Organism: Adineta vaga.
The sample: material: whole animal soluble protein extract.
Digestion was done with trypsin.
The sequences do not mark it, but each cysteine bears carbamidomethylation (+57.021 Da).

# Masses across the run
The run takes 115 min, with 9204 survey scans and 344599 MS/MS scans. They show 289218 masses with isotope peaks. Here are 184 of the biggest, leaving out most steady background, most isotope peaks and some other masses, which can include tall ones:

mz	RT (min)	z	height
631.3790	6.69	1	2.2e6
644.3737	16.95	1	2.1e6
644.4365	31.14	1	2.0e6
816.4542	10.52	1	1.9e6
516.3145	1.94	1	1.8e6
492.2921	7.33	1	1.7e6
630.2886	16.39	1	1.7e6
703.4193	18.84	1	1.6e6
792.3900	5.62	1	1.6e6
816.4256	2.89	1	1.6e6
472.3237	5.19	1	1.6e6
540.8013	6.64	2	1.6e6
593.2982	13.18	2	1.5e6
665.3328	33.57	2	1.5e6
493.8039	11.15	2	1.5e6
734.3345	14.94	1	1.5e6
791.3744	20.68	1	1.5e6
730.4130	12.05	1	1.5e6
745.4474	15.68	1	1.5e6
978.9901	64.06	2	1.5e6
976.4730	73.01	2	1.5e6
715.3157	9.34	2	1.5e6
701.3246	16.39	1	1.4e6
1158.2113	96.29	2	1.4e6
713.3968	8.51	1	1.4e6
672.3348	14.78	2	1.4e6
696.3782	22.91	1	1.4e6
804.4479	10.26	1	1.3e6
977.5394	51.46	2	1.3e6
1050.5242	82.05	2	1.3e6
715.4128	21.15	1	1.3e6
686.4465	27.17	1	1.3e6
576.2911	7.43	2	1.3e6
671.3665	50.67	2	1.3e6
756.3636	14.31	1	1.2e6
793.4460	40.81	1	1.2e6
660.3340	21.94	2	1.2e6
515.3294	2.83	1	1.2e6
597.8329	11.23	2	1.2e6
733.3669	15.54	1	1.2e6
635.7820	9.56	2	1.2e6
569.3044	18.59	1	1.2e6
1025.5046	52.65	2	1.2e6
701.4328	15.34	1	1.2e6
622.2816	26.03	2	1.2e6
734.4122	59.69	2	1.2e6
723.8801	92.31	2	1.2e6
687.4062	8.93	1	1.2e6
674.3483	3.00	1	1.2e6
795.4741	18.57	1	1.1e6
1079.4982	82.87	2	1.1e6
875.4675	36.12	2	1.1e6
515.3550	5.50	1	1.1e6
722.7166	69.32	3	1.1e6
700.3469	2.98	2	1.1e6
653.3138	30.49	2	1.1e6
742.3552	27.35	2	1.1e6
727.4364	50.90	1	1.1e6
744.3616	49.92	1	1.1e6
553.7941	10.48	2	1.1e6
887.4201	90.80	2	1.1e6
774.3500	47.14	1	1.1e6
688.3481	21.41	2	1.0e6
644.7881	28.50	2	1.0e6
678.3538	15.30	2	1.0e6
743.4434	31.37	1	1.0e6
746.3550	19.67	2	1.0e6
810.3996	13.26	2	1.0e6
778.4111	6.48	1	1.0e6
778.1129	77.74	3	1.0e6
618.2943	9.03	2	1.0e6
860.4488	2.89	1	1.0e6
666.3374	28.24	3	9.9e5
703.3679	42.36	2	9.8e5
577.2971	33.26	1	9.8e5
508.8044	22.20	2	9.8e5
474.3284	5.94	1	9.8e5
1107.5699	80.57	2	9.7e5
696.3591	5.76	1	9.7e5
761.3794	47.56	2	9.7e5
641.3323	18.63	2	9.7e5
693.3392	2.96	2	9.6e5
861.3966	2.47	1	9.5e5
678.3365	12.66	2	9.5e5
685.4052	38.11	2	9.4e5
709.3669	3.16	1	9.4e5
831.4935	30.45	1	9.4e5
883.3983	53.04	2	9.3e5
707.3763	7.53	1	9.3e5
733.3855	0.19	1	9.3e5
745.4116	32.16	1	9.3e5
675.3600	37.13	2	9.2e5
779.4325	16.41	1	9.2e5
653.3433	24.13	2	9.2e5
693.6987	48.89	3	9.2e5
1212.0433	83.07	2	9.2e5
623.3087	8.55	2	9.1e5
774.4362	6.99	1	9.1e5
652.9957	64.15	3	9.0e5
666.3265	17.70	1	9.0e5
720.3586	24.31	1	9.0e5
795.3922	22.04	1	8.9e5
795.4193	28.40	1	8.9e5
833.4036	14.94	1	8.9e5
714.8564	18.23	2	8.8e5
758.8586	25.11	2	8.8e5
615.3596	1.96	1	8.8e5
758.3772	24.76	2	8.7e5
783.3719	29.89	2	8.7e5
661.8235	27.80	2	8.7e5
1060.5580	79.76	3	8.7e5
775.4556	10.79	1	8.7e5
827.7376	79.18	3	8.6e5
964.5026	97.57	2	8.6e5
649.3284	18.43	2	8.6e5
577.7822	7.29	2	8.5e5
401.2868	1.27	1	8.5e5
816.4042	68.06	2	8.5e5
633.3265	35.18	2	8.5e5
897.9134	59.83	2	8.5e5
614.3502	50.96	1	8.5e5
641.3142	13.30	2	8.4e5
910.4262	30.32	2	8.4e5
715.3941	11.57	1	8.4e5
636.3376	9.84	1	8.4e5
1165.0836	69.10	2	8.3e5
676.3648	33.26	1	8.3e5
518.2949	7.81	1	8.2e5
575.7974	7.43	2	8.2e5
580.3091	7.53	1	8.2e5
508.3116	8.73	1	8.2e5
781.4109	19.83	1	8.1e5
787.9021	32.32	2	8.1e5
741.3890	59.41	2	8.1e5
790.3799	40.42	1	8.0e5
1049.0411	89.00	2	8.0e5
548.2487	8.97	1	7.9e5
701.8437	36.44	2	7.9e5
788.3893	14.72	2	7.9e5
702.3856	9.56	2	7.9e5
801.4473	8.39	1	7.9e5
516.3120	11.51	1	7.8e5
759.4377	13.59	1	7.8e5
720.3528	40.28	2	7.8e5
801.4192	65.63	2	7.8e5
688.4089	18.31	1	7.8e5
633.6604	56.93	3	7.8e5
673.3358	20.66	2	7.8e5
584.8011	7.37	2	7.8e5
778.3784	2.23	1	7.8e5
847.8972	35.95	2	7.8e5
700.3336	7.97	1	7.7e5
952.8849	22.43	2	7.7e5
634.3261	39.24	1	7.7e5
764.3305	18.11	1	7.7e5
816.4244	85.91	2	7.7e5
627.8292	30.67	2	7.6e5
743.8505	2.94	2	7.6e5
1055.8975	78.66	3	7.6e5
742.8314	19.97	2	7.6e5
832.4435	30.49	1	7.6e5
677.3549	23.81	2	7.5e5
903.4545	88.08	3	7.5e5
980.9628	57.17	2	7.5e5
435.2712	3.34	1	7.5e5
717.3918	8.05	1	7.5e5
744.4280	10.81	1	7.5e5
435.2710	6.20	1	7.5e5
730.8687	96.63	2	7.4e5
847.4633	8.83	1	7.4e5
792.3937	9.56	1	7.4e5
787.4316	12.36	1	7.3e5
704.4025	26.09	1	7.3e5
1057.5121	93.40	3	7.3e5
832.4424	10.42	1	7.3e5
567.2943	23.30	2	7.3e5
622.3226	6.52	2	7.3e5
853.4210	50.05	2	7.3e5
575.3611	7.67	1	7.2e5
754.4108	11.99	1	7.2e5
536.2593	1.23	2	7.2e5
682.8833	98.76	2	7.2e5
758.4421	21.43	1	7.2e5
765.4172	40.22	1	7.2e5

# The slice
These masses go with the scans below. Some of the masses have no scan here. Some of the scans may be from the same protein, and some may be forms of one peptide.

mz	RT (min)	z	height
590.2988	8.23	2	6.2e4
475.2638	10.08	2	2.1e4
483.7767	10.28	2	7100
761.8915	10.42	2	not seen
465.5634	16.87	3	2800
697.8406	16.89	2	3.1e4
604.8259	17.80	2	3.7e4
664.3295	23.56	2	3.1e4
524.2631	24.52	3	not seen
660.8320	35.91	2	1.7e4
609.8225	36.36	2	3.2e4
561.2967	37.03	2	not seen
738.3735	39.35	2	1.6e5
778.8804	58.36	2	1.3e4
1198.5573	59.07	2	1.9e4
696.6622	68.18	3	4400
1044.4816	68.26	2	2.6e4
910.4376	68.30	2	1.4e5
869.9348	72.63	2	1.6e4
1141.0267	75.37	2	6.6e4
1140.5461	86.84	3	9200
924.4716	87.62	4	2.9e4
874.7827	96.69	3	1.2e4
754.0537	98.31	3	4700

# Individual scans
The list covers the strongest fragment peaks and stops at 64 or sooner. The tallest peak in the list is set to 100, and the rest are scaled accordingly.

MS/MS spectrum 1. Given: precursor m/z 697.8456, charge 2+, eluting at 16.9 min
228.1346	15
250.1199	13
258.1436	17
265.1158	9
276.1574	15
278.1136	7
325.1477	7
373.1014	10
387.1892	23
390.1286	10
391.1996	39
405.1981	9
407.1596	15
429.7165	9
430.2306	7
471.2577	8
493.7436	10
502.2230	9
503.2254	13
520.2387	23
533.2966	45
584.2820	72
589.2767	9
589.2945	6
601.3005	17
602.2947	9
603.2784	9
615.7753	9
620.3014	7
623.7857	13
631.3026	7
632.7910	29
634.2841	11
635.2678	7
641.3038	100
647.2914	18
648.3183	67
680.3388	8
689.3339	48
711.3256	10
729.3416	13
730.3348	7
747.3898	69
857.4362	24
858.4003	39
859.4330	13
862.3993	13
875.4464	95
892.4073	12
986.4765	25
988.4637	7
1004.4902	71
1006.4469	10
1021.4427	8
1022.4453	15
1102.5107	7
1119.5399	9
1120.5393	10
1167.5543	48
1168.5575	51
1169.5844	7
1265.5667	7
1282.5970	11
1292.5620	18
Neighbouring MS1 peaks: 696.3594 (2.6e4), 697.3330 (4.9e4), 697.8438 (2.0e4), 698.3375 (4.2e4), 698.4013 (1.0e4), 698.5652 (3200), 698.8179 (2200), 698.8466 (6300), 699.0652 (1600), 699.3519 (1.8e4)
Putative peptide: INYEQVDKEEK [0.99]
From: Structural maintenance of chromosomes protein (EDS130_LOCUS5709, A0A813SWH6, Adineta ricciae)
Ion assignments: 641.3038 [y10^2+], 875.4464 [y7], 584.2820 [y9^2+], 1004.4902 [y8], 747.3898 [y6], 648.3183 [y5], 1168.5575 [y9 M+1], 689.3339 [prec-NH3^2+], 1167.5543 [y9], 533.2966 [y4], 391.1996 [b3], 632.7910 [y10-NH3^2+], 986.4765 [y8-H2O], 857.4362 [y7-H2O], 520.2387 [b4], 387.1892 [y3-H2O], 258.1436 [y2-H2O], 276.1574 [y2], 228.1346 [b2], 407.1596 [int. NYE], 862.3993 [b7], 250.1199 [int. NY-CO], 493.7436 [y8-H2O^2+], 1120.5393 [b9 M+1], 429.7165 [y7-NH3^2+], 502.2230 [b4-H2O], 1119.5399 [b9], 405.1981 [y3], 471.2577 [int. QVDK], 1102.5107 [b9-NH3], 278.1136 [int. NY], 631.3026 [y5-NH3], 730.3348 [b6-NH3]

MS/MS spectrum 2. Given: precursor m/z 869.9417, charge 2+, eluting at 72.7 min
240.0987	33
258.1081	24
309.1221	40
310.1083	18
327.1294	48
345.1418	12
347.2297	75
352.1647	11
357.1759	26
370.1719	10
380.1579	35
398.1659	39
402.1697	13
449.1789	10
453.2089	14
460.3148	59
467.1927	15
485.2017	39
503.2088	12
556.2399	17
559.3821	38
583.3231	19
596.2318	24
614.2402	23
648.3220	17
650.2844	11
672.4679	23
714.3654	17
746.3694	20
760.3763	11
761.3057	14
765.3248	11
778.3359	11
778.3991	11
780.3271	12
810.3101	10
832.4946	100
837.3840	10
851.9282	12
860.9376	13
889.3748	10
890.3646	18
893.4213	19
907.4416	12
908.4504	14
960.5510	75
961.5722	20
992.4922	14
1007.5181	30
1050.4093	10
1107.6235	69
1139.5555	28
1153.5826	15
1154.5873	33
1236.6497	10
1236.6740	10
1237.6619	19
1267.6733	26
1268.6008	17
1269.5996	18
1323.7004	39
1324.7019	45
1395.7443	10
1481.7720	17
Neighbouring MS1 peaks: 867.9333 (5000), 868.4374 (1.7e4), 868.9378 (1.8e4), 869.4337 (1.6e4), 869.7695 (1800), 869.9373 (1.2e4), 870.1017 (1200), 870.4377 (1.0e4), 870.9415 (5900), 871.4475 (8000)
Putative peptide: EQSASEFQCIVISLK [0.99]
From: Structural maintenance of chromosomes protein (EDS130_LOCUS5709, A0A813SWH6, Adineta ricciae)
Ion assignments: 832.4946 [y7], 347.2297 [y3], 960.5510 [y8], 1107.6235 [y9], 460.3148 [y4], 327.1294 [b3-H2O], 1324.7019 [y11 M+1], 1323.7004 [y11], 485.2017 [b5-H2O], 398.1659 [b4-H2O], 559.3821 [y5], 240.0987 [b2-H2O], 258.1081 [b2], 614.2402 [b6-H2O], 672.4679 [y6], 890.3646 [b8-NH3], 1481.7720 [y13], 761.3057 [b7-H2O], 860.9376 [prec-H2O^2+], 503.2088 [b5], 345.1418 [b3], 889.3748 [b8-H2O], 1236.6740 [y10]

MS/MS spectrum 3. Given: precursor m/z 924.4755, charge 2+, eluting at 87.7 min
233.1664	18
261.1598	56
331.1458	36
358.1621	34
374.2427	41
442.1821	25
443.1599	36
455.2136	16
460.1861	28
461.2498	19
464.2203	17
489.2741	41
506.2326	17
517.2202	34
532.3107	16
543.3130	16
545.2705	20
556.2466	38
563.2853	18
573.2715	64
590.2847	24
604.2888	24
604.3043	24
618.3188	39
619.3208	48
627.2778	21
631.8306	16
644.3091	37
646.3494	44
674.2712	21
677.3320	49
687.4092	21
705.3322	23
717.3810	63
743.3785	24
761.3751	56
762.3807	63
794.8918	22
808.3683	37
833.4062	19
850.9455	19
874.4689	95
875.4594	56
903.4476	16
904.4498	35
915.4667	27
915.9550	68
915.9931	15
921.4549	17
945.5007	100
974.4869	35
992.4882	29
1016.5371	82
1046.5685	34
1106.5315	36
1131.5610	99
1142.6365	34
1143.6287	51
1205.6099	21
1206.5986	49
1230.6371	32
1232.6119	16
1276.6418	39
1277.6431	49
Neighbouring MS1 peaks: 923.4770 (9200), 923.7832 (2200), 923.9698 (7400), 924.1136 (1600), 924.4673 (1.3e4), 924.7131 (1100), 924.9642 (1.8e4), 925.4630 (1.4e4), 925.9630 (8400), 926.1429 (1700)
Putative peptide: FLLDEVDAALDNTNIGK [0.99]
From: Structural maintenance of chromosomes protein (EDS130_LOCUS5709, A0A813SWH6, Adineta ricciae)
Ion assignments: 945.5007 [y9], 1131.5610 [y11], 874.4689 [y8], 1016.5371 [y10], 915.9550 [prec-NH3^2+], 717.3810 [b6], 261.1598 [b2], 761.3751 [y7], 646.3494 [y6], 489.2741 [b4], 374.2427 [b3], 618.3188 [b5], 974.4869 [b9], 358.1621 [int. LDE], 1230.6371 [y12], 915.4667 [prec-H2O^2+], 743.3785 [y7-H2O], 850.9455 [y16^2+], 233.1664 [a2], 903.4476 [b8], 532.3107 [y5]

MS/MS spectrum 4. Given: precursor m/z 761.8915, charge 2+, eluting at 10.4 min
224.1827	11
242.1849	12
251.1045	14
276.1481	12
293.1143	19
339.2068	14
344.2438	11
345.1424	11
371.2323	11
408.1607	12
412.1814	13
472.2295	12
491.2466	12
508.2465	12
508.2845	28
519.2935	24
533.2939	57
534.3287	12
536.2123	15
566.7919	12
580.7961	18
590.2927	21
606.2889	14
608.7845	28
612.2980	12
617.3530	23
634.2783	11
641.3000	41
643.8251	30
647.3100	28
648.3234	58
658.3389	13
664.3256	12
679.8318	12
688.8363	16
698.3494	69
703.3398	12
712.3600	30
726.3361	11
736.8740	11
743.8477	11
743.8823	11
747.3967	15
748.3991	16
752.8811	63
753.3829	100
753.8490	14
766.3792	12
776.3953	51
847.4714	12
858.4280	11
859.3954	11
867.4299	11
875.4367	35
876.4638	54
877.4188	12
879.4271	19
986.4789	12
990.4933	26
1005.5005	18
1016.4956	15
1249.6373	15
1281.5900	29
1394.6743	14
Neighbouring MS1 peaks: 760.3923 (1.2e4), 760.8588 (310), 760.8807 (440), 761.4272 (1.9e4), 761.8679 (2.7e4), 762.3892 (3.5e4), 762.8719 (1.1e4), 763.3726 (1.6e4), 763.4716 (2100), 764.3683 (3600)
Relative to scan 1, this peptide measures about 128.09 Da heavier. Shared peaks include scan 1's y4, y6, y7 and y10^2+. Moved by the same mass: that scan's b3 to 519.2935 (b4 here), b4 to 648.3234 (b5 here), b7 to 990.4933 (b8 here).
Putative peptide: KINYEQVDKEEK [0.99]
From: Structural maintenance of chromosomes protein (EDS130_LOCUS5709, A0A813SWH6, Adineta ricciae)
Ion assignments: 753.3829 [prec-NH3^2+], 752.8811 [prec-H2O^2+], 648.3234 [b5], 533.2939 [y4], 776.3953 [b6], 641.3000 [y10^2+], 875.4367 [y7], 1281.5900 [y10], 990.4933 [b8], 519.2935 [b4], 293.1143 [int. YE], 748.3991 [a6], 688.8363 [b11^2+], 747.3967 [y6], 1394.6743 [y11], 339.2068 [b3-NH3], 242.1849 [b2], 679.8318 [b11-H2O^2+], 986.4789 [y8-H2O], 858.4280 [b7-NH3]

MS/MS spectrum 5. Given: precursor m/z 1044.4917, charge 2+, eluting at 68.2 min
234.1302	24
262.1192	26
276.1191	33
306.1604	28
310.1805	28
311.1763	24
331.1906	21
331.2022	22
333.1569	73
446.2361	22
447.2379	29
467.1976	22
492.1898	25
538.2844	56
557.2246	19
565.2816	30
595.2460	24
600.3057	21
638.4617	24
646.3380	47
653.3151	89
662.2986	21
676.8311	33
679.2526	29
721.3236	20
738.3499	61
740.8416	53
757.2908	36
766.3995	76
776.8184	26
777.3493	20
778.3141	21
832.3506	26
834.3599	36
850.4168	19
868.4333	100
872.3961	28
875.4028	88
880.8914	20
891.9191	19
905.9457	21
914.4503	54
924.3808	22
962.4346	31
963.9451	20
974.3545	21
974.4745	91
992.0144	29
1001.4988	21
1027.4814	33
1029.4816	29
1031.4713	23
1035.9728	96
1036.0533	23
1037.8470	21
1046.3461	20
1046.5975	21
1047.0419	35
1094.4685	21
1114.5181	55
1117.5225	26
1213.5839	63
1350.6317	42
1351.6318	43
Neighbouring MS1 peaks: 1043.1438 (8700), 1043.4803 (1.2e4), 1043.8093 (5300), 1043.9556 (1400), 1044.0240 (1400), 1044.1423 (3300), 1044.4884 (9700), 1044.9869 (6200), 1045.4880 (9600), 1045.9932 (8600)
Putative peptide: FNALYEHVSTCIDDIYK [0.99]
From: Structural maintenance of chromosomes protein (EDS130_LOCUS5709, A0A813SWH6, Adineta ricciae)
Ion assignments: 1035.9728 [prec-NH3^2+], 974.4745 [b8], 653.3151 [y5], 875.4028 [b7], 766.3995 [y6], 333.1569 [b3], 1213.5839 [y10], 738.3499 [b6], 538.2844 [y4], 1114.5181 [y9], 1351.6318 [y11 M+1], 1350.6317 [y11], 1027.4814 [y8], 962.4346 [b16-H2O^2+], 310.1805 [y2], 262.1192 [b2], 446.2361 [b4], 880.8914 [b15-H2O^2+], 721.3236 [b6-NH3]

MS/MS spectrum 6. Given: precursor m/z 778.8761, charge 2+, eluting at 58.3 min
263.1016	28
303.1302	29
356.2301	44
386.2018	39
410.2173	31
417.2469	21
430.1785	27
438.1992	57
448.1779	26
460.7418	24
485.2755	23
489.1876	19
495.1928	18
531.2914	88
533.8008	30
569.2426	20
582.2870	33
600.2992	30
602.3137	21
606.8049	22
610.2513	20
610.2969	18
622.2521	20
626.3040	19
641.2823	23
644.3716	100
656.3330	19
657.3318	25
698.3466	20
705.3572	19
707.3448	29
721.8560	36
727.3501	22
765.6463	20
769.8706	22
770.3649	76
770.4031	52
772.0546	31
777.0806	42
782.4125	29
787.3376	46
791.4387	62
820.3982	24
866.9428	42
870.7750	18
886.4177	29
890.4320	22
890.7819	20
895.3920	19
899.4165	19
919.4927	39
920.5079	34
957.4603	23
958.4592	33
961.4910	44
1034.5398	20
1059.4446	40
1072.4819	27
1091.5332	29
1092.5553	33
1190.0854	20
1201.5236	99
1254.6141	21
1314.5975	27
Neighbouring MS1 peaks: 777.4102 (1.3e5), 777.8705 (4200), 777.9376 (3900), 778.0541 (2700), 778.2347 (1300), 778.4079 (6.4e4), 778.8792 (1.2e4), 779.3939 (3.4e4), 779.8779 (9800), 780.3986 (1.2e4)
Putative peptide: NKIEDAVFADFCK [0.99]
From: Structural maintenance of chromosomes protein (EDS130_LOCUS5709, A0A813SWH6, Adineta ricciae)
Ion assignments: 1201.5236 [y10], 770.3649 [prec-NH3^2+], 770.4031 [b7], 787.3376 [y6], 356.2301 [b3], 721.8560 [y12^2+], 582.2870 [b5-H2O], 600.2992 [b5], 886.4177 [y7], 1072.4819 [y9], 1314.5975 [y11], 957.4603 [y8], 485.2755 [b4], 769.8706 [prec-H2O^2+], 569.2426 [y4]

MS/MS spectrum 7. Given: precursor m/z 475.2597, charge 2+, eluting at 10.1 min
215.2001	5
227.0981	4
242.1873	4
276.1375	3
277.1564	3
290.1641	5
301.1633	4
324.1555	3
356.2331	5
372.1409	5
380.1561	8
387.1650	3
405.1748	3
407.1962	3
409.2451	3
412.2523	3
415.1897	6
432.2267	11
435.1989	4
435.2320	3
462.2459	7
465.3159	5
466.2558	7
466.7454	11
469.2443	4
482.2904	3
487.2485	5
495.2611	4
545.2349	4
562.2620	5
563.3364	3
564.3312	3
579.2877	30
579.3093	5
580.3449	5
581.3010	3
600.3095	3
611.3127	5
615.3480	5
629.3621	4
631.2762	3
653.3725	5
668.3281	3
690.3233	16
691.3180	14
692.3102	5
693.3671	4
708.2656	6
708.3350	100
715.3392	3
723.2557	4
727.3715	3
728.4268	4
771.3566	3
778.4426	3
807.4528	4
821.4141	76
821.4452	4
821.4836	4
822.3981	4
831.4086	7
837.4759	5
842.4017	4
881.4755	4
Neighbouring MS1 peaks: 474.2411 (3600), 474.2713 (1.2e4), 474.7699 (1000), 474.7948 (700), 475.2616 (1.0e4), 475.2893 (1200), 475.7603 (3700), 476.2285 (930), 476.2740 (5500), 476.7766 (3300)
Putative peptide: KIEFQER [0.90]
From: Structural maintenance of chromosomes protein (EDS130_LOCUS5709, A0A813SWH6, Adineta ricciae)
Ion assignments: 708.3350 [y5], 821.4141 [y6], 579.2877 [y4], 690.3233 [y5-H2O], 691.3180 [y5-NH3], 466.7454 [prec-NH3^2+], 432.2267 [y3], 466.2558 [prec-H2O^2+], 415.1897 [y3-NH3], 562.2620 [y4-NH3], 242.1873 [b2], 276.1375 [int. FQ]

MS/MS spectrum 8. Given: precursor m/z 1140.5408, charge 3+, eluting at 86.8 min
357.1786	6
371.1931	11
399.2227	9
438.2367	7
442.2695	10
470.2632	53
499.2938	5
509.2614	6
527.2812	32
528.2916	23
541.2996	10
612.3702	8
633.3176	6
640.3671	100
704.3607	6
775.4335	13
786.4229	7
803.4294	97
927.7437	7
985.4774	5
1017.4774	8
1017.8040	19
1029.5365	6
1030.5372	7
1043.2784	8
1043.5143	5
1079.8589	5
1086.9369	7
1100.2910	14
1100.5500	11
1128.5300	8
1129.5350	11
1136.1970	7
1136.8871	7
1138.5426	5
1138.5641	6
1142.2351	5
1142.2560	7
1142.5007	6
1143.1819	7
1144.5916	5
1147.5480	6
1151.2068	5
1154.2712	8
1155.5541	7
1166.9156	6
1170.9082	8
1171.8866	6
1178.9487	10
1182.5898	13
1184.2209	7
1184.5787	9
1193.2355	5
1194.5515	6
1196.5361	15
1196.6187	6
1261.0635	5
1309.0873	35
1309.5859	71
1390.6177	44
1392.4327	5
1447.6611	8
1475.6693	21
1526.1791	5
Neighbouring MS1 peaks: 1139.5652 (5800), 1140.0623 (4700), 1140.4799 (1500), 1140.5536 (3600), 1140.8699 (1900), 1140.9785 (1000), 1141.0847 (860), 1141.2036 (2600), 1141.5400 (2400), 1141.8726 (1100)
Putative peptide: ADALVGIYPEPGDCITSHCLTLDLNQFDER [0.60]; else none of these [0.40]
From: Structural maintenance of chromosomes protein (EDS130_LOCUS5709, A0A813SWH6, Adineta ricciae), if the peptide is right
Ion assignments: 640.3671 [b7], 803.4294 [b8], 1309.5859 [y22^2+ M+1], 470.2632 [b5], 1390.6177 [y23^2+], 1309.0873 [y22^2+], 527.2812 [b6], 1475.6693 [y25^2+], 775.4335 [a8], 371.1931 [b4], 442.2695 [a5], 399.2227 [int. DALV], 612.3702 [a7]

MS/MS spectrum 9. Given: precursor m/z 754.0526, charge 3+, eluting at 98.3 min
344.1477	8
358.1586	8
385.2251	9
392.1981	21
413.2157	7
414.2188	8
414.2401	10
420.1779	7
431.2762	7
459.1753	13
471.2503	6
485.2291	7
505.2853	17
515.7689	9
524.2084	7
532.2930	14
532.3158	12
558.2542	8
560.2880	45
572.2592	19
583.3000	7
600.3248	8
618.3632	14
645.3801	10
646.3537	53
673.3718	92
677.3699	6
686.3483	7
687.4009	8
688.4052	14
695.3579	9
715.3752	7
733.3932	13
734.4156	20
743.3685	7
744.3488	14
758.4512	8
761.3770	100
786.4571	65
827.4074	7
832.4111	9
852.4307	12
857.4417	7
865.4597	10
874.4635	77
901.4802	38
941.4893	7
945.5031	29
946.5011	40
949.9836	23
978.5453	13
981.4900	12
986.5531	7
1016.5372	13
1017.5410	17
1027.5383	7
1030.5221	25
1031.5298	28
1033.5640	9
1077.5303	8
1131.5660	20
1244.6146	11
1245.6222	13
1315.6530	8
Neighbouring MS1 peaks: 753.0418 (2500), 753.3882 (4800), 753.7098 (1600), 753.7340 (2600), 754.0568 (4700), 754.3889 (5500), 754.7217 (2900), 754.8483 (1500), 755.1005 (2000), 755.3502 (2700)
Compared with scan 3, this peptide measures about 412.20 Da heavier. The peaks in common include that scan's y5, y6, y7, y8, y9, y10 and y11. Moved by the same mass: scan 3's b2 to 673.3718 (b6 here), b3 to 786.4571 (b7 here), b4 to 901.4802 (b8 here), b5 to 1030.5221 (b9 here), b8 to 1315.6530 (b12 here).
Putative peptide: PAPFFLLDEVDAALDNTNIGK [0.99]
From: Structural maintenance of chromosomes protein (EDS130_LOCUS5709, A0A813SWH6, Adineta ricciae)
Ion assignments: 761.3770 [y7], 673.3718 [b6], 874.4635 [y8], 786.4571 [b7], 646.3537 [y6], 560.2880 [b5], 901.4802 [b8], 945.5031 [y9], 1031.5298 [b9 M+1], 1030.5221 [b9], 392.1981 [int. PFF], 1131.5660 [y11], 744.3488 [y7-NH3], 532.2930 [a5], 618.3632 [int. PFFLL], 459.1753 [int. DEVD], 1016.5372 [y10], 733.3932 [int. PFFLLD], 1245.6222 [b11 M+1], 532.3158 [y5], 1244.6146 [b11], 645.3801 [a6], 414.2401 [y4-NH3], 385.2251 [a4], 344.1477 [int. DEV], 1315.6530 [b12], 358.1586 [int. LDE], 743.3685 [y7-H2O], 413.2157 [b4], 857.4417 [y8-NH3]

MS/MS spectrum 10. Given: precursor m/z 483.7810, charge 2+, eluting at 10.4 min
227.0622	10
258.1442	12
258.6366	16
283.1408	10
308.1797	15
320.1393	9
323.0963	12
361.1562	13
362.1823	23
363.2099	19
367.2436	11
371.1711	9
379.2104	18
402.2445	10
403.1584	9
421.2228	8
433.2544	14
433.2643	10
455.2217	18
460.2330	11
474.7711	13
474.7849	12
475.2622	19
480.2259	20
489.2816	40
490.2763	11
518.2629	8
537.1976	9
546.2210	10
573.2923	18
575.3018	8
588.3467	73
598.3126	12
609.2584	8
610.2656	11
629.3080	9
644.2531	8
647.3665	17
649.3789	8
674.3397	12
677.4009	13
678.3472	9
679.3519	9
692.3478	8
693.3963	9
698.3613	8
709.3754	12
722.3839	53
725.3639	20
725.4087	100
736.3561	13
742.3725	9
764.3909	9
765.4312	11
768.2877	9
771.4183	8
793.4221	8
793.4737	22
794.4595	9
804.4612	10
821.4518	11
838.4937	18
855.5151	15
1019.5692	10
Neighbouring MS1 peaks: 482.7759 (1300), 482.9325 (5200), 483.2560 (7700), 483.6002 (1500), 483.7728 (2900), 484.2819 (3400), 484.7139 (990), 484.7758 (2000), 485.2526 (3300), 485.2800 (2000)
Putative peptide: QIHVSNIR [0.95]
From: Structural maintenance of chromosomes protein (EDS130_LOCUS5709, A0A813SWH6, Adineta ricciae)
Ion assignments: 725.4087 [y6], 588.3467 [y5], 489.2816 [y4], 362.1823 [b3-NH3], 363.2099 [y6^2+], 475.2622 [prec-NH3^2+], 838.4937 [y7], 379.2104 [b3], 474.7711 [prec-H2O^2+], 821.4518 [y7-NH3], 402.2445 [y3], 679.3519 [b6]

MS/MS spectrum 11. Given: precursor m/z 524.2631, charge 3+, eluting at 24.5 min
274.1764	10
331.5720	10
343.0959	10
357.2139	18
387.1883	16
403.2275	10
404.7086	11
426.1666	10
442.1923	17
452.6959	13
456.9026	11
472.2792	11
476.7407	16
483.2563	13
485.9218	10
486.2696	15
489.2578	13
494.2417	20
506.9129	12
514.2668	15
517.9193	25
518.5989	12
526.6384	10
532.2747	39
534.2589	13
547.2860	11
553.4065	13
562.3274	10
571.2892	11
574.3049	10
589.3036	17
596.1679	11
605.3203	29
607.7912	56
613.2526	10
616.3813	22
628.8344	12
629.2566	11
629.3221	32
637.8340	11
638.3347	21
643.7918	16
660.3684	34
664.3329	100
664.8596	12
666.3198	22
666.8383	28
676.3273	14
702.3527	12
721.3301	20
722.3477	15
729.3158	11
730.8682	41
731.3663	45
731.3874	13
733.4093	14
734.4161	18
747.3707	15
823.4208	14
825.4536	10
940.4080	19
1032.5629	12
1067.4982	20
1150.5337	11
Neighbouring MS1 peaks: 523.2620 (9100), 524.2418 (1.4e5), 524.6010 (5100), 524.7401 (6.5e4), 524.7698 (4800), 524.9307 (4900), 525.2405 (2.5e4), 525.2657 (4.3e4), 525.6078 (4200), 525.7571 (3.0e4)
Putative peptide: DKLFDEYKEQQK [0.99]
From: Structural maintenance of chromosomes protein (EDS130_LOCUS5709, A0A813SWH6, Adineta ricciae)
Ion assignments: 664.3329 [y10^2+], 607.7912 [y9^2+], 532.2747 [y4], 660.3684 [y5], 1067.4982 [y8], 357.2139 [b3], 476.7407 [y7^2+], 514.2668 [y4-H2O], 486.2696 [b4-H2O], 823.4208 [y6], 534.2589 [y8^2+], 1150.5337 [b9-H2O], 485.9218 [y11^3+], 403.2275 [y3]

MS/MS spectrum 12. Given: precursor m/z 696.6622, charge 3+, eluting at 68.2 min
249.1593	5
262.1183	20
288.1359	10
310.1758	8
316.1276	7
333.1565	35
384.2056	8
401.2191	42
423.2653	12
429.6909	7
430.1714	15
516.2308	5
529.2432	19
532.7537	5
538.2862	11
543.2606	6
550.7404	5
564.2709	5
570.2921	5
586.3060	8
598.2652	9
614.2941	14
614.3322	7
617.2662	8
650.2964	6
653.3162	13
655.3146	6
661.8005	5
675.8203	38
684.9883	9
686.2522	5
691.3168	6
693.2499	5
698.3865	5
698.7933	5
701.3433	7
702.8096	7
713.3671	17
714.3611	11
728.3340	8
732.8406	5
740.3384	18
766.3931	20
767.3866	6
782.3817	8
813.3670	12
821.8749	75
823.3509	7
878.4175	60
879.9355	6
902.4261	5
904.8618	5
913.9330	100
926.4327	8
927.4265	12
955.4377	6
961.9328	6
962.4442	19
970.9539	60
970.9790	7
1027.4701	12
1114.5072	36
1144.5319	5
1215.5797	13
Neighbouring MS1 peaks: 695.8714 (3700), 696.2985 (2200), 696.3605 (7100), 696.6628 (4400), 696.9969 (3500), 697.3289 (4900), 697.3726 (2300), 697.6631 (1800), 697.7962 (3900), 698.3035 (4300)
Same neutral mass as scan 5, in a different charge state and at about the same time. Shared peaks include that scan's b2, b3, y2, y4, y5, y6, y8 and y9.
Putative peptide: FNALYEHVSTCIDDIYK [0.99]
From: Structural maintenance of chromosomes protein (EDS130_LOCUS5709, A0A813SWH6, Adineta ricciae)
Ion assignments: 913.9330 [y15^2+], 821.8749 [y13^2+], 970.9539 [y16^2+], 878.4175 [y14^2+], 675.8203 [y11^2+], 1114.5072 [y9], 333.1565 [b3], 262.1183 [b2], 766.3931 [y6], 962.4442 [b16-H2O^2+], 529.2432 [int. YEHV], 740.3384 [y12^2+], 430.1714 [int. YEH], 653.3162 [y5], 1027.4701 [y8], 423.2653 [y3], 813.3670 [y13-NH3^2+], 538.2862 [y4], 310.1758 [y2], 926.4327 [y7], 429.6909 [b7-NH3^2+], 316.1276 [b3-NH3], 1144.5319 [b10-H2O], 661.8005 [b11^2+]

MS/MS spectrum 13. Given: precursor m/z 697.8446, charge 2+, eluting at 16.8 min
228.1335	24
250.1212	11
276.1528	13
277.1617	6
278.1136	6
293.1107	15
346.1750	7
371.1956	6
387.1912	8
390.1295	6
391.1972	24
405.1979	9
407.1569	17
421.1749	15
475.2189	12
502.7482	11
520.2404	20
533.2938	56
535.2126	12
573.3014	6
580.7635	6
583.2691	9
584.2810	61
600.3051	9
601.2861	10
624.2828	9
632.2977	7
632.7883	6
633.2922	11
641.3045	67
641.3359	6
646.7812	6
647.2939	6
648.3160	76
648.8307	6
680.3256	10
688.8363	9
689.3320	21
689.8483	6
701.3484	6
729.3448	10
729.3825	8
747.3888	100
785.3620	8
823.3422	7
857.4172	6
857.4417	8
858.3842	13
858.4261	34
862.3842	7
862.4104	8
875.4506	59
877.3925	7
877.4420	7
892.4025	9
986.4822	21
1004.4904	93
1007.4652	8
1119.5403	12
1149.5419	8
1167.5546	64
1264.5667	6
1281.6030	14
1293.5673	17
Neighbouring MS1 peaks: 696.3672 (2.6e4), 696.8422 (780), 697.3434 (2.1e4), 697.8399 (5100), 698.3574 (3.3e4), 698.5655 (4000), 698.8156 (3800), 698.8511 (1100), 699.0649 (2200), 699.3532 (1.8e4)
Same precursor as scan 1 and at about the same time. Recurring here: that scan's y4, y5, y6, y7, y8, y9, y9^2+ and y10^2+.
Putative peptide: INYEQVDKEEK [0.99]
From: Structural maintenance of chromosomes protein (EDS130_LOCUS5709, A0A813SWH6, Adineta ricciae)
Ion assignments: 747.3888 [y6], 1004.4904 [y8], 648.3160 [y5], 641.3045 [y10^2+], 1167.5546 [y9], 584.2810 [y9^2+], 875.4506 [y7], 533.2938 [y4], 858.4261 [y7-NH3], 391.1972 [b3], 228.1335 [b2], 689.3320 [prec-NH3^2+], 986.4822 [y8-H2O], 520.2404 [b4], 407.1569 [int. NYE], 293.1107 [int. YE], 421.1749 [int. YEQ], 1281.6030 [y10], 276.1528 [y2], 535.2126 [int. NYEQ], 1119.5403 [b9], 250.1212 [int. NY-CO], 502.7482 [y8^2+], 405.1979 [y3], 688.8363 [prec-H2O^2+], 729.3825 [y6-H2O], 857.4417 [y7-H2O], 1149.5419 [y9-H2O], 387.1912 [y3-H2O], 632.2977 [y10-H2O^2+], 278.1136 [int. NY], 632.7883 [y10-NH3^2+], 1264.5667 [y10-NH3]

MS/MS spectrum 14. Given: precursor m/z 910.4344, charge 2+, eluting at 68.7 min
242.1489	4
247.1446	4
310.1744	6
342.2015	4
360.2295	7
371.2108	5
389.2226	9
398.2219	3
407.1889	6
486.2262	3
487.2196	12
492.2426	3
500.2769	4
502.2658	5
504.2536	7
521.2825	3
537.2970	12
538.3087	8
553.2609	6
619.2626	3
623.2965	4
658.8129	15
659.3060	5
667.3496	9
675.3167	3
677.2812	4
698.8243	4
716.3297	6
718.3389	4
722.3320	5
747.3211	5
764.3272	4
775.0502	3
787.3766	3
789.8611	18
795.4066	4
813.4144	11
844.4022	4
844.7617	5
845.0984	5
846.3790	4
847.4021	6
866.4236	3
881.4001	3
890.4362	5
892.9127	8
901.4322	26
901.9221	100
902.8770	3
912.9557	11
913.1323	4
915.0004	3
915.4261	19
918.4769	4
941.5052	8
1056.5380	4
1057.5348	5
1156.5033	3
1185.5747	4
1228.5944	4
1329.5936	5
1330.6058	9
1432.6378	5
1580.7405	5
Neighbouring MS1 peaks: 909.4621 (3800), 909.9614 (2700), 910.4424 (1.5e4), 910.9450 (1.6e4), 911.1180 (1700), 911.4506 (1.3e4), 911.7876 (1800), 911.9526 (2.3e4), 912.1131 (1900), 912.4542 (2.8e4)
Putative peptide: QIFDMEDKFELNYK [0.99]
From: Structural maintenance of chromosomes protein (EDS130_LOCUS5709, A0A813SWH6, Adineta ricciae)
Ion assignments: 901.9221 [prec-NH3^2+], 901.4322 [prec-H2O^2+], 789.8611 [y12^2+], 658.8129 [y10^2+], 487.2196 [b4-NH3], 537.2970 [y4], 813.4144 [y6], 389.2226 [b3], 941.5052 [y7], 504.2536 [b4], 407.1889 [y3-NH3], 310.1744 [y2], 716.3297 [y11^2+], 1057.5348 [y8 M+1], 371.2108 [b3-H2O], 747.3211 [b12-NH3^2+], 1185.5747 [y9], 1056.5380 [y8], 764.3272 [b6], 698.8243 [b11^2+], 242.1489 [b2], 795.4066 [y6-H2O], 486.2262 [b4-H2O]
Likely also present: VFLMGEEVAQYDGAYK/2 at m/z 910.44, with 247.1446 [b2], 360.2295 [b3], 553.2609 [y5], 915.4261 [y8], 1329.5936 [y12]

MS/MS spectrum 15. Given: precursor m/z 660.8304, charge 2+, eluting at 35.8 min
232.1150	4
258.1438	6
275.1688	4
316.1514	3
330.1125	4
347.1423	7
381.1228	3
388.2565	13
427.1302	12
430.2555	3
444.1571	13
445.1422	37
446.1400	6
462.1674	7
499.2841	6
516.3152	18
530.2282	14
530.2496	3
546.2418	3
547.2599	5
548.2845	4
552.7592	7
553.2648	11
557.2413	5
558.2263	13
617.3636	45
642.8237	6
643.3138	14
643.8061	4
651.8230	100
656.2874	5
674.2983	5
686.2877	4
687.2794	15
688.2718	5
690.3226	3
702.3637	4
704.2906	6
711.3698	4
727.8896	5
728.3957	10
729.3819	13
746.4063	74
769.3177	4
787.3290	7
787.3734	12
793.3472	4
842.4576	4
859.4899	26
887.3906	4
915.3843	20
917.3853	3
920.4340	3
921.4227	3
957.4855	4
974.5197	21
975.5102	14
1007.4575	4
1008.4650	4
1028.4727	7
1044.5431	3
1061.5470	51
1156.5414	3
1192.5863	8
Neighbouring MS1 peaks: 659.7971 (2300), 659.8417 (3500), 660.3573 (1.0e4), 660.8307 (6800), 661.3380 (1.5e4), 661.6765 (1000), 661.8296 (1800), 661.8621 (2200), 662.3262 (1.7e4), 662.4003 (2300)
Putative peptide: QMSDIETQLQK [0.99]
From: Structural maintenance of chromosomes protein (EDS130_LOCUS5709, A0A813SWH6, Adineta ricciae)
Ion assignments: 651.8230 [prec-H2O^2+], 746.4063 [y6], 1061.5470 [y9], 617.3636 [y5], 445.1422 [b4-NH3], 859.4899 [y7], 974.5197 [y8], 915.3843 [b8-H2O], 516.3152 [y4], 444.1571 [b4-H2O], 558.2263 [b5-NH3], 388.2565 [y3], 729.3819 [y6-NH3], 728.3957 [y6-H2O], 1192.5863 [y10], 787.3290 [b7-H2O], 462.1674 [b4], 347.1423 [b3], 1028.4727 [b9-H2O], 258.1438 [y2-NH3], 704.2906 [b6], 499.2841 [y4-NH3], 557.2413 [b5-H2O], 330.1125 [b3-NH3], 842.4576 [y7-NH3], 275.1688 [y2], 232.1150 [a2], 686.2877 [b6-H2O], 957.4855 [y8-NH3], 1156.5414 [b10-H2O], 316.1514 [int. SDI]

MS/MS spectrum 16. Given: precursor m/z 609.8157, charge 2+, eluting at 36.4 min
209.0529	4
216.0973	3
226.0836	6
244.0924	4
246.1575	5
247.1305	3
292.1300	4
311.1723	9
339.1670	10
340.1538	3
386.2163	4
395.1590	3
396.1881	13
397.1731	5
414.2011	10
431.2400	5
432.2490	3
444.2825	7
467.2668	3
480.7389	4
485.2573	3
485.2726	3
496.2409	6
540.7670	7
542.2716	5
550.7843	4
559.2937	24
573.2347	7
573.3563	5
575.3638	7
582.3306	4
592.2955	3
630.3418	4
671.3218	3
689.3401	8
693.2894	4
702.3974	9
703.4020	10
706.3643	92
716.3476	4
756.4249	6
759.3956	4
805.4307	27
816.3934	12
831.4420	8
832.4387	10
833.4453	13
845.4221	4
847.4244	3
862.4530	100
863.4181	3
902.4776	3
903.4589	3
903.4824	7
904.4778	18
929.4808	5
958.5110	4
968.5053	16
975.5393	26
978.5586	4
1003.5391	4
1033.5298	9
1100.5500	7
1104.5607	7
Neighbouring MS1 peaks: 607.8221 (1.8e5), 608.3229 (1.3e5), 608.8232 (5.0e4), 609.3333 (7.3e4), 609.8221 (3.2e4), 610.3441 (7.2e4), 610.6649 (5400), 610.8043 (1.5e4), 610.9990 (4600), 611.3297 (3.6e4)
Putative peptide: ENIGVFQNAAR [0.75]; else none of these [0.25]
Ion assignments: 862.4530 [y8], 706.3643 [y6], 805.4307 [y7], 975.5393 [y9], 559.2937 [y5], 396.1881 [b4-H2O], 339.1670 [b3-H2O], 414.2011 [b4], 689.3401 [y6-NH3], 226.0836 [b2-H2O], 496.2409 [b5-NH3], 246.1575 [y2], 431.2400 [y4], 397.1731 [b4-NH3], 542.2716 [y5-NH3], 244.0924 [b2], 845.4221 [y8-NH3], 958.5110 [y9-NH3], 216.0973 [a2], 340.1538 [b3-NH3]

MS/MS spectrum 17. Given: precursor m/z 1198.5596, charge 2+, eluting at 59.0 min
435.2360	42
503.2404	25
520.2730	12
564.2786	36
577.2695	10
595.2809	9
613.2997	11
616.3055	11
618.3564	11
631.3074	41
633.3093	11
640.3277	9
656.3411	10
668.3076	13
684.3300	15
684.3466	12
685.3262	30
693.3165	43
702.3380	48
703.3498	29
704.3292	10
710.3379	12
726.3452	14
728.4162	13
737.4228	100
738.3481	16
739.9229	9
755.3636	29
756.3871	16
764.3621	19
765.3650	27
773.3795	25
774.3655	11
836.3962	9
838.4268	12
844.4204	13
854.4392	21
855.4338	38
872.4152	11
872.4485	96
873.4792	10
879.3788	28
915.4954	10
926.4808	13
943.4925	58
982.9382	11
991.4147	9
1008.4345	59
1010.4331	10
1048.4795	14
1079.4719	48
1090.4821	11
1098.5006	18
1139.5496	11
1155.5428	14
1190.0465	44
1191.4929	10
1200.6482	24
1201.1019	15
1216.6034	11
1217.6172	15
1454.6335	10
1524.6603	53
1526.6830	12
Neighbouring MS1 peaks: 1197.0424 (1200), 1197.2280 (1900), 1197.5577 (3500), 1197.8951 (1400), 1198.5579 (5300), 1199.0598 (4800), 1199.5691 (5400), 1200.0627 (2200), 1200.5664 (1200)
Putative peptide: SLTNSQAAVACLTAEDAEEPYR [0.99]
From: Structural maintenance of chromosomes protein (EDS130_LOCUS5709, A0A813SWH6, Adineta ricciae)
Ion assignments: 872.4485 [b9], 1008.4345 [y8], 943.4925 [b10], 1524.6603 [y13], 702.3380 [b7], 1079.4719 [y9], 1190.0465 [prec-NH3^2+], 693.3165 [y5], 435.2360 [y3], 631.3074 [b6], 855.4338 [b9-NH3], 564.2786 [y4], 685.3262 [b7-NH3], 755.3636 [b8-H2O], 879.3788 [y7], 503.2404 [b5], 773.3795 [b8], 854.4392 [b9-H2O], 764.3621 [y6], 1098.5006 [y20^2+], 684.3300 [b7-H2O], 1217.6172 [b12 M+1], 1216.6034 [b12], 613.2997 [b6-H2O], 915.4954 [a10], 991.4147 [y8-NH3]

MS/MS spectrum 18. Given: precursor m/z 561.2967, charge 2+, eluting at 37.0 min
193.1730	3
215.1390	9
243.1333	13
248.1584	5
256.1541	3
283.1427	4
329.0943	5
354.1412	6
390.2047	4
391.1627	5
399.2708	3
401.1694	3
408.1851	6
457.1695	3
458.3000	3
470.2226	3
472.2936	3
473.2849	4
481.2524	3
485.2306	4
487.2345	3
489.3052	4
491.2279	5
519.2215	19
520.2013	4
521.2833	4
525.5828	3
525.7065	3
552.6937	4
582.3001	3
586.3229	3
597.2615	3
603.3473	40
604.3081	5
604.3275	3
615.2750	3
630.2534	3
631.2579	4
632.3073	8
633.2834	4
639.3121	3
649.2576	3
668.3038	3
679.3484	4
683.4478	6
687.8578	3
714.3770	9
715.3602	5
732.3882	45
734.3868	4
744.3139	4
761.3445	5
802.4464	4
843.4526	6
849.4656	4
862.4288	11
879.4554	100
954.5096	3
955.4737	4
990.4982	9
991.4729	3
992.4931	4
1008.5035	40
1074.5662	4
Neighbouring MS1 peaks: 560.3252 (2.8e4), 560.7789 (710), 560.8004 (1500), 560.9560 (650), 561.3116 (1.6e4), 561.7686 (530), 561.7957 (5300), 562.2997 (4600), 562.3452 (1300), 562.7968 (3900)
Putative peptide: LEFENQITK [0.99]
From: Structural maintenance of chromosomes protein (EDS130_LOCUS5709, A0A813SWH6, Adineta ricciae)
Ion assignments: 879.4554 [y7], 732.3882 [y6], 603.3473 [y5], 1008.5035 [y8], 519.2215 [int. FENQ], 243.1333 [b2], 862.4288 [y7-NH3], 714.3770 [y6-H2O], 215.1390 [a2], 990.4982 [y8-H2O], 715.3602 [y6-NH3], 248.1584 [y2], 391.1627 [int. FEN], 761.3445 [b6], 489.3052 [y4], 744.3139 [b6-NH3], 390.2047 [b3], 633.2834 [b5], 520.2013 [int. EFEN], 615.2750 [b5-H2O], 991.4729 [y8-NH3], 586.3229 [y5-NH3]

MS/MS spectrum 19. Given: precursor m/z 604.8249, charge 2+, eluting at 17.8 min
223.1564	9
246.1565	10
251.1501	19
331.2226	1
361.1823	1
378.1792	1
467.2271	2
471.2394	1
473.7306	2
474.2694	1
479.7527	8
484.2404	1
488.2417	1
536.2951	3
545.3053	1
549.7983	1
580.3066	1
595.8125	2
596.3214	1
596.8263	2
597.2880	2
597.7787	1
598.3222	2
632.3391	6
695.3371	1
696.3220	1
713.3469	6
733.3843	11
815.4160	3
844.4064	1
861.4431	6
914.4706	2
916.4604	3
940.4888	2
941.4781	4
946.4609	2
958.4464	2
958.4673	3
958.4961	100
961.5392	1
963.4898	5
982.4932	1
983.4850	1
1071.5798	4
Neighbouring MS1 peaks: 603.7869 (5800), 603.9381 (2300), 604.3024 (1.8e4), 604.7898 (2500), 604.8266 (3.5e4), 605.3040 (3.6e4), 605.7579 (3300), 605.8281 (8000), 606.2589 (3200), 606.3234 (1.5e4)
Putative peptide: HLPQTSAIDAR [0.99]
From: Structural maintenance of chromosomes protein (EDS130_LOCUS5709, A0A813SWH6, Adineta ricciae)
Ion assignments: 958.4961 [y9], 251.1501 [b2], 733.3843 [y7], 246.1565 [y2], 223.1564 [a2], 479.7527 [y9^2+], 861.4431 [y8], 632.3391 [y6], 963.4898 [b9], 941.4781 [y9-NH3], 1071.5798 [y10], 536.2951 [y10^2+], 598.3222 [int. PQTSAI], 940.4888 [y9-H2O], 473.7306 [b9-NH3^2+], 595.8125 [prec-H2O^2+], 946.4609 [b9-NH3], 471.2394 [y9-NH3^2+], 545.3053 [y5], 474.2694 [y4], 361.1823 [y3]

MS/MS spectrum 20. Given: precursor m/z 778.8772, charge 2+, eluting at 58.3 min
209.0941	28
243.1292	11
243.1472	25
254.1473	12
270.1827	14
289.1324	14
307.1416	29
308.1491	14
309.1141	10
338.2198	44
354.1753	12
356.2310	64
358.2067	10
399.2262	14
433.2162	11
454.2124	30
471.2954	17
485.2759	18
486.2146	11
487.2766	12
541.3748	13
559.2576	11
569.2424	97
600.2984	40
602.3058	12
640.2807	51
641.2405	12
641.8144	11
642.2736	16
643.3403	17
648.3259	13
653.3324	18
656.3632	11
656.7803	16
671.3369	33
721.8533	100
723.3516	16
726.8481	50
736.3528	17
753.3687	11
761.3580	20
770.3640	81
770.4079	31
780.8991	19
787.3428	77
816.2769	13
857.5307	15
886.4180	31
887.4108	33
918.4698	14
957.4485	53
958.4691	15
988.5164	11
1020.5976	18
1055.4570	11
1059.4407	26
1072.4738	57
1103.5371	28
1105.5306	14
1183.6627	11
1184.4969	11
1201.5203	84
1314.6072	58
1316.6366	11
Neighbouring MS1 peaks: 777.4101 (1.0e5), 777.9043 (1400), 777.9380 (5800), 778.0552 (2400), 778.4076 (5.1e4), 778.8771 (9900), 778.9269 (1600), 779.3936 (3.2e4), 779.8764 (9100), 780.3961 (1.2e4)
Same precursor as scan 6 and at about the same time. Recurring here: that scan's y4, y6, y7, y8, y9, y10, y11 and y12^2+.
Putative peptide: NKIEDAVFADFCK [0.99]
From: Structural maintenance of chromosomes protein (EDS130_LOCUS5709, A0A813SWH6, Adineta ricciae)
Ion assignments: 721.8533 [y12^2+], 569.2424 [y4], 1201.5203 [y10], 770.3640 [prec-NH3^2+], 787.3428 [y6], 356.2310 [b3], 1314.6072 [y11], 1072.4738 [y9], 957.4485 [y8], 640.2807 [y5], 338.2198 [b3-H2O], 600.2984 [b5], 671.3369 [b6], 770.4079 [b7], 886.4180 [y7], 454.2124 [y3], 307.1416 [y2], 1103.5371 [b10], 243.1472 [b2], 653.3324 [b6-H2O], 485.2759 [b4], 643.3403 [a6], 289.1324 [y2-H2O], 753.3687 [b7-NH3], 1055.4570 [y9-NH3], 1184.4969 [y10-NH3], 988.5164 [b9]

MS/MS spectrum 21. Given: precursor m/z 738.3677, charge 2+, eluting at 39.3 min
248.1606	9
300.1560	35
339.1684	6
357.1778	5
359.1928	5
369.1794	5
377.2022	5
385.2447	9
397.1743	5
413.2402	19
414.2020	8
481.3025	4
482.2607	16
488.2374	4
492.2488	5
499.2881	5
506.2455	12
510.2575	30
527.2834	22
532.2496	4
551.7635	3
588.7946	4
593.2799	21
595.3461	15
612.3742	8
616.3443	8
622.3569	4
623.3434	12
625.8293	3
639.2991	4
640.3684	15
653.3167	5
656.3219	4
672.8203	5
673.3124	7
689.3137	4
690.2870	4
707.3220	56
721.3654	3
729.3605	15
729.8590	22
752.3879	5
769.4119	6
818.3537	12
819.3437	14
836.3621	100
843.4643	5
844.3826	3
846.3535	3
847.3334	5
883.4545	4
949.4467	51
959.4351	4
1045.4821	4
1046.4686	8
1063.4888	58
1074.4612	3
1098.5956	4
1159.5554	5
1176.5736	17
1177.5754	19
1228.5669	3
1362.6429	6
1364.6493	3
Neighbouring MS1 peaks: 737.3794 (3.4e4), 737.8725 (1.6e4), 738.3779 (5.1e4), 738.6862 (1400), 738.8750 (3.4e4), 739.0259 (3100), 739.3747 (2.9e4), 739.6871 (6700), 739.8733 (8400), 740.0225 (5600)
Putative peptide: DAIINDQLSEETK [0.99]
From: Uncharacterized protein (OKA104_LOCUS24521, A0A819HY31, Adineta steineri)
Ion assignments: 1063.4888 [y9], 949.4467 [y8], 300.1560 [b3], 510.2575 [b5-NH3], 729.8590 [prec-NH3^2+], 527.2834 [b5], 593.2799 [y5], 1177.5754 [y10 M+1], 413.2402 [b4], 1176.5736 [y10], 729.3605 [prec-H2O^2+], 506.2455 [y4], 248.1606 [y2], 385.2447 [a4], 1046.4686 [y9-NH3], 377.2022 [y3], 499.2881 [a5], 357.1778 [int. DQL], 359.1928 [y3-H2O], 1159.5554 [y10-NH3], 488.2374 [y4-H2O], 1045.4821 [y9-H2O], 588.7946 [y10^2+], 532.2496 [y9^2+], 883.4545 [b8], 1228.5669 [b11]

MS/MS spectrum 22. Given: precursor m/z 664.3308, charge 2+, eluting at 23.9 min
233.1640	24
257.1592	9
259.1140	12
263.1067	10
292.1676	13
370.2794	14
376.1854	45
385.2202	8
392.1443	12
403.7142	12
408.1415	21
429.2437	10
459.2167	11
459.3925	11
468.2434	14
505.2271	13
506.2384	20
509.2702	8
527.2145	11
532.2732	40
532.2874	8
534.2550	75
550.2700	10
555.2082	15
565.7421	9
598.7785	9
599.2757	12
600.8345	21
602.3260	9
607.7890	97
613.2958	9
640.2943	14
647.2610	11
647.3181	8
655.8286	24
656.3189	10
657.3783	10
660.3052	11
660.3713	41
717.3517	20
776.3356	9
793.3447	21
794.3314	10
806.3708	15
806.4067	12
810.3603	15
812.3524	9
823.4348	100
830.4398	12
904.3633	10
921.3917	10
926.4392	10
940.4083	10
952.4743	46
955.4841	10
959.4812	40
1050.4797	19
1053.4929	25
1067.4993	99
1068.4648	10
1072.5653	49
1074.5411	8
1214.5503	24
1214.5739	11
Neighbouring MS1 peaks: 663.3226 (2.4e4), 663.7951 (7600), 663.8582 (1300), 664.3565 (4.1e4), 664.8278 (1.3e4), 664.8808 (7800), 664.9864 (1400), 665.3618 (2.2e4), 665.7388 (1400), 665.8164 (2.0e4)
Relative to scan 11, this peptide measures about 243.12 Da lighter. Recurring here: scan 11's y4, y5, y6, y8, y8^2+ and y9^2+.
Putative peptide: LFDEYKEQQK [0.99]
From: Structural maintenance of chromosomes protein (EDS130_LOCUS5709, A0A813SWH6, Adineta ricciae)
Ion assignments: 823.4348 [y6], 1067.4993 [y8], 607.7890 [y9^2+], 534.2550 [y8^2+], 952.4743 [y7], 376.1854 [b3], 660.3713 [y5], 532.2732 [y4], 1053.4929 [b8], 655.8286 [prec-NH3^2+], 233.1640 [a2], 408.1415 [int. DEY], 1050.4797 [y8-NH3], 555.2082 [int. FDEY], 292.1676 [int. YK], 505.2271 [b4], 599.2757 [y9-NH3^2+], 392.1443 [int. FDE], 806.4067 [y6-NH3], 1214.5739 [y9], 257.1592 [y2-H2O], 598.7785 [y9-H2O^2+], 385.2202 [y3-H2O]

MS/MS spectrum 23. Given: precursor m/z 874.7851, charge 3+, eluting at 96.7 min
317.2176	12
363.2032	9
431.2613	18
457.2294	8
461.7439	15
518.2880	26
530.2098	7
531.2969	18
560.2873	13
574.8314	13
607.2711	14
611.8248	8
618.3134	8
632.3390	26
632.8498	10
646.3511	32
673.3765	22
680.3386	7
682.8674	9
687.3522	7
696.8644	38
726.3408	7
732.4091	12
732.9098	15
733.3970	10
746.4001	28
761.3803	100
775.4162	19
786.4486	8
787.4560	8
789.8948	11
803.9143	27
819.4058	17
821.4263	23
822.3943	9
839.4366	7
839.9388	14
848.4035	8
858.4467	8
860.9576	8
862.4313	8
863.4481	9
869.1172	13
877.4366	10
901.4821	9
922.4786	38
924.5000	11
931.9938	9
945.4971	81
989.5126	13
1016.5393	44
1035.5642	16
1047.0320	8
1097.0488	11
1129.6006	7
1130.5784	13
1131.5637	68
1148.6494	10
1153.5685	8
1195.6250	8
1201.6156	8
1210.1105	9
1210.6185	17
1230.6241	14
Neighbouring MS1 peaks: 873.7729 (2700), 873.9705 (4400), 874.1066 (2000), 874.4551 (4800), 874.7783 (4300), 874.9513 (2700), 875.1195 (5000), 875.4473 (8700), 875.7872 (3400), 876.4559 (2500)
Against scan 9, this peptide measures about 362.20 Da heavier. The peaks in common include that scan's y6, y7, y9, y10 and y11. Shifted by that mass: scan 9's b4 to 775.4162 (b7 here), b5 to 922.4786 (b8 here), b6 to 1035.5642 (b9 here), b7 to 1148.6494 (b10 here).
Putative peptide: SFKPAPFFLLDEVDAALDNTNIGK [0.99]
From: Structural maintenance of chromosomes protein (EDS130_LOCUS5709, A0A813SWH6, Adineta ricciae)
Ion assignments: 761.3803 [y7], 945.4971 [y9], 1131.5637 [y11], 1016.5393 [y10], 696.8644 [b12^2+], 922.4786 [b8], 646.3511 [y6], 746.4001 [b13^2+], 803.9143 [b14^2+], 632.3390 [b11^2+], 518.2880 [b9^2+], 775.4162 [b7], 531.2969 [b5], 431.2613 [y4], 1210.6185 [b22^2+ M+1], 1035.5642 [b9], 461.7439 [b8^2+], 1230.6241 [y12], 839.9388 [b15^2+ M+1], 574.8314 [b10^2+], 560.2873 [int. PAPFF], 1130.5784 [y21^2+], 869.1172 [prec-NH3^3+], 317.2176 [y3], 1148.6494 [b10], 733.3970 [int. PFFLLD], 363.2032 [b3], 1210.1105 [b22^2+], 1153.5685 [b21^2+], 457.2294 [int. LDEV], 1201.6156 [b22-NH3^2+], 839.4366 [b15^2+], 680.3386 [y13^2+]

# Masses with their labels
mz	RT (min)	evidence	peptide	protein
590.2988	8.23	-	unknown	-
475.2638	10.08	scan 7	KIEFQER	Structural maintenance of chromosomes protein (A0A813SWH6)
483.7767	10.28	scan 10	QIHVSNIR	Structural maintenance of chromosomes protein (A0A813SWH6)
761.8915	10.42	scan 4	KINYEQVDKEEK	Structural maintenance of chromosomes protein (A0A813SWH6)
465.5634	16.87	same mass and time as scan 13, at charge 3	INYEQVDKEEK	Structural maintenance of chromosomes protein (A0A813SWH6)
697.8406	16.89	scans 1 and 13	INYEQVDKEEK	Structural maintenance of chromosomes protein (A0A813SWH6)
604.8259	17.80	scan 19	HLPQTSAIDAR	Structural maintenance of chromosomes protein (A0A813SWH6)
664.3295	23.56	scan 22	LFDEYKEQQK	Structural maintenance of chromosomes protein (A0A813SWH6)
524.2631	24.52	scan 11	DKLFDEYKEQQK	Structural maintenance of chromosomes protein (A0A813SWH6)
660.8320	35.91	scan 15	QMSDIETQLQK	Structural maintenance of chromosomes protein (A0A813SWH6)
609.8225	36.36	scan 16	ENIGVFQNAAR (uncertain)	-
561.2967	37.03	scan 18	LEFENQITK	Structural maintenance of chromosomes protein (A0A813SWH6)
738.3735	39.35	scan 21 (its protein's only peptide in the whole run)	DAIINDQLSEETK	Uncharacterized protein (A0A819HY31) (rests on one peptide)
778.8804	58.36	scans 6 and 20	NKIEDAVFADFCK	Structural maintenance of chromosomes protein (A0A813SWH6)
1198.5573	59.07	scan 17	SLTNSQAAVACLTAEDAEEPYR	Structural maintenance of chromosomes protein (A0A813SWH6)
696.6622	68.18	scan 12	FNALYEHVSTCIDDIYK	Structural maintenance of chromosomes protein (A0A813SWH6)
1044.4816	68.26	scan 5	FNALYEHVSTCIDDIYK	Structural maintenance of chromosomes protein (A0A813SWH6)
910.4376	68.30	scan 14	QIFDMEDKFELNYK	Structural maintenance of chromosomes protein (A0A813SWH6)
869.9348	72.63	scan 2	EQSASEFQCIVISLK	Structural maintenance of chromosomes protein (A0A813SWH6)
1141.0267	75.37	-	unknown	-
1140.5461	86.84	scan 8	ADALVGIYPEPGDCITSHCLTLDLNQFDER (uncertain)	Structural maintenance of chromosomes protein (A0A813SWH6), if the peptide is right
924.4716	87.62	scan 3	FLLDEVDAALDNTNIGK	Structural maintenance of chromosomes protein (A0A813SWH6)
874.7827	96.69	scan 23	SFKPAPFFLLDEVDAALDNTNIGK	Structural maintenance of chromosomes protein (A0A813SWH6)
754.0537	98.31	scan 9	PAPFFLLDEVDAALDNTNIGK	Structural maintenance of chromosomes protein (A0A813SWH6)

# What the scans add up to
- Scans 1, 2, 3, 4, 5, 6, 7, 9, 10, 11, 12, 13, 14, 15, 17, 18, 19, 20, 22 and 23: 17 peptides of Structural maintenance of chromosomes protein (EDS130_LOCUS5709, A0A813SWH6, Adineta ricciae). These scans cover residues 689-700, 780-800, 818-826, 891-897, 1006-1019, 1027-1038, 1043-1064, 1104-1142, 1180-1203 and 1210-1224 of its 1268 residues. Scan 8 may belong here too.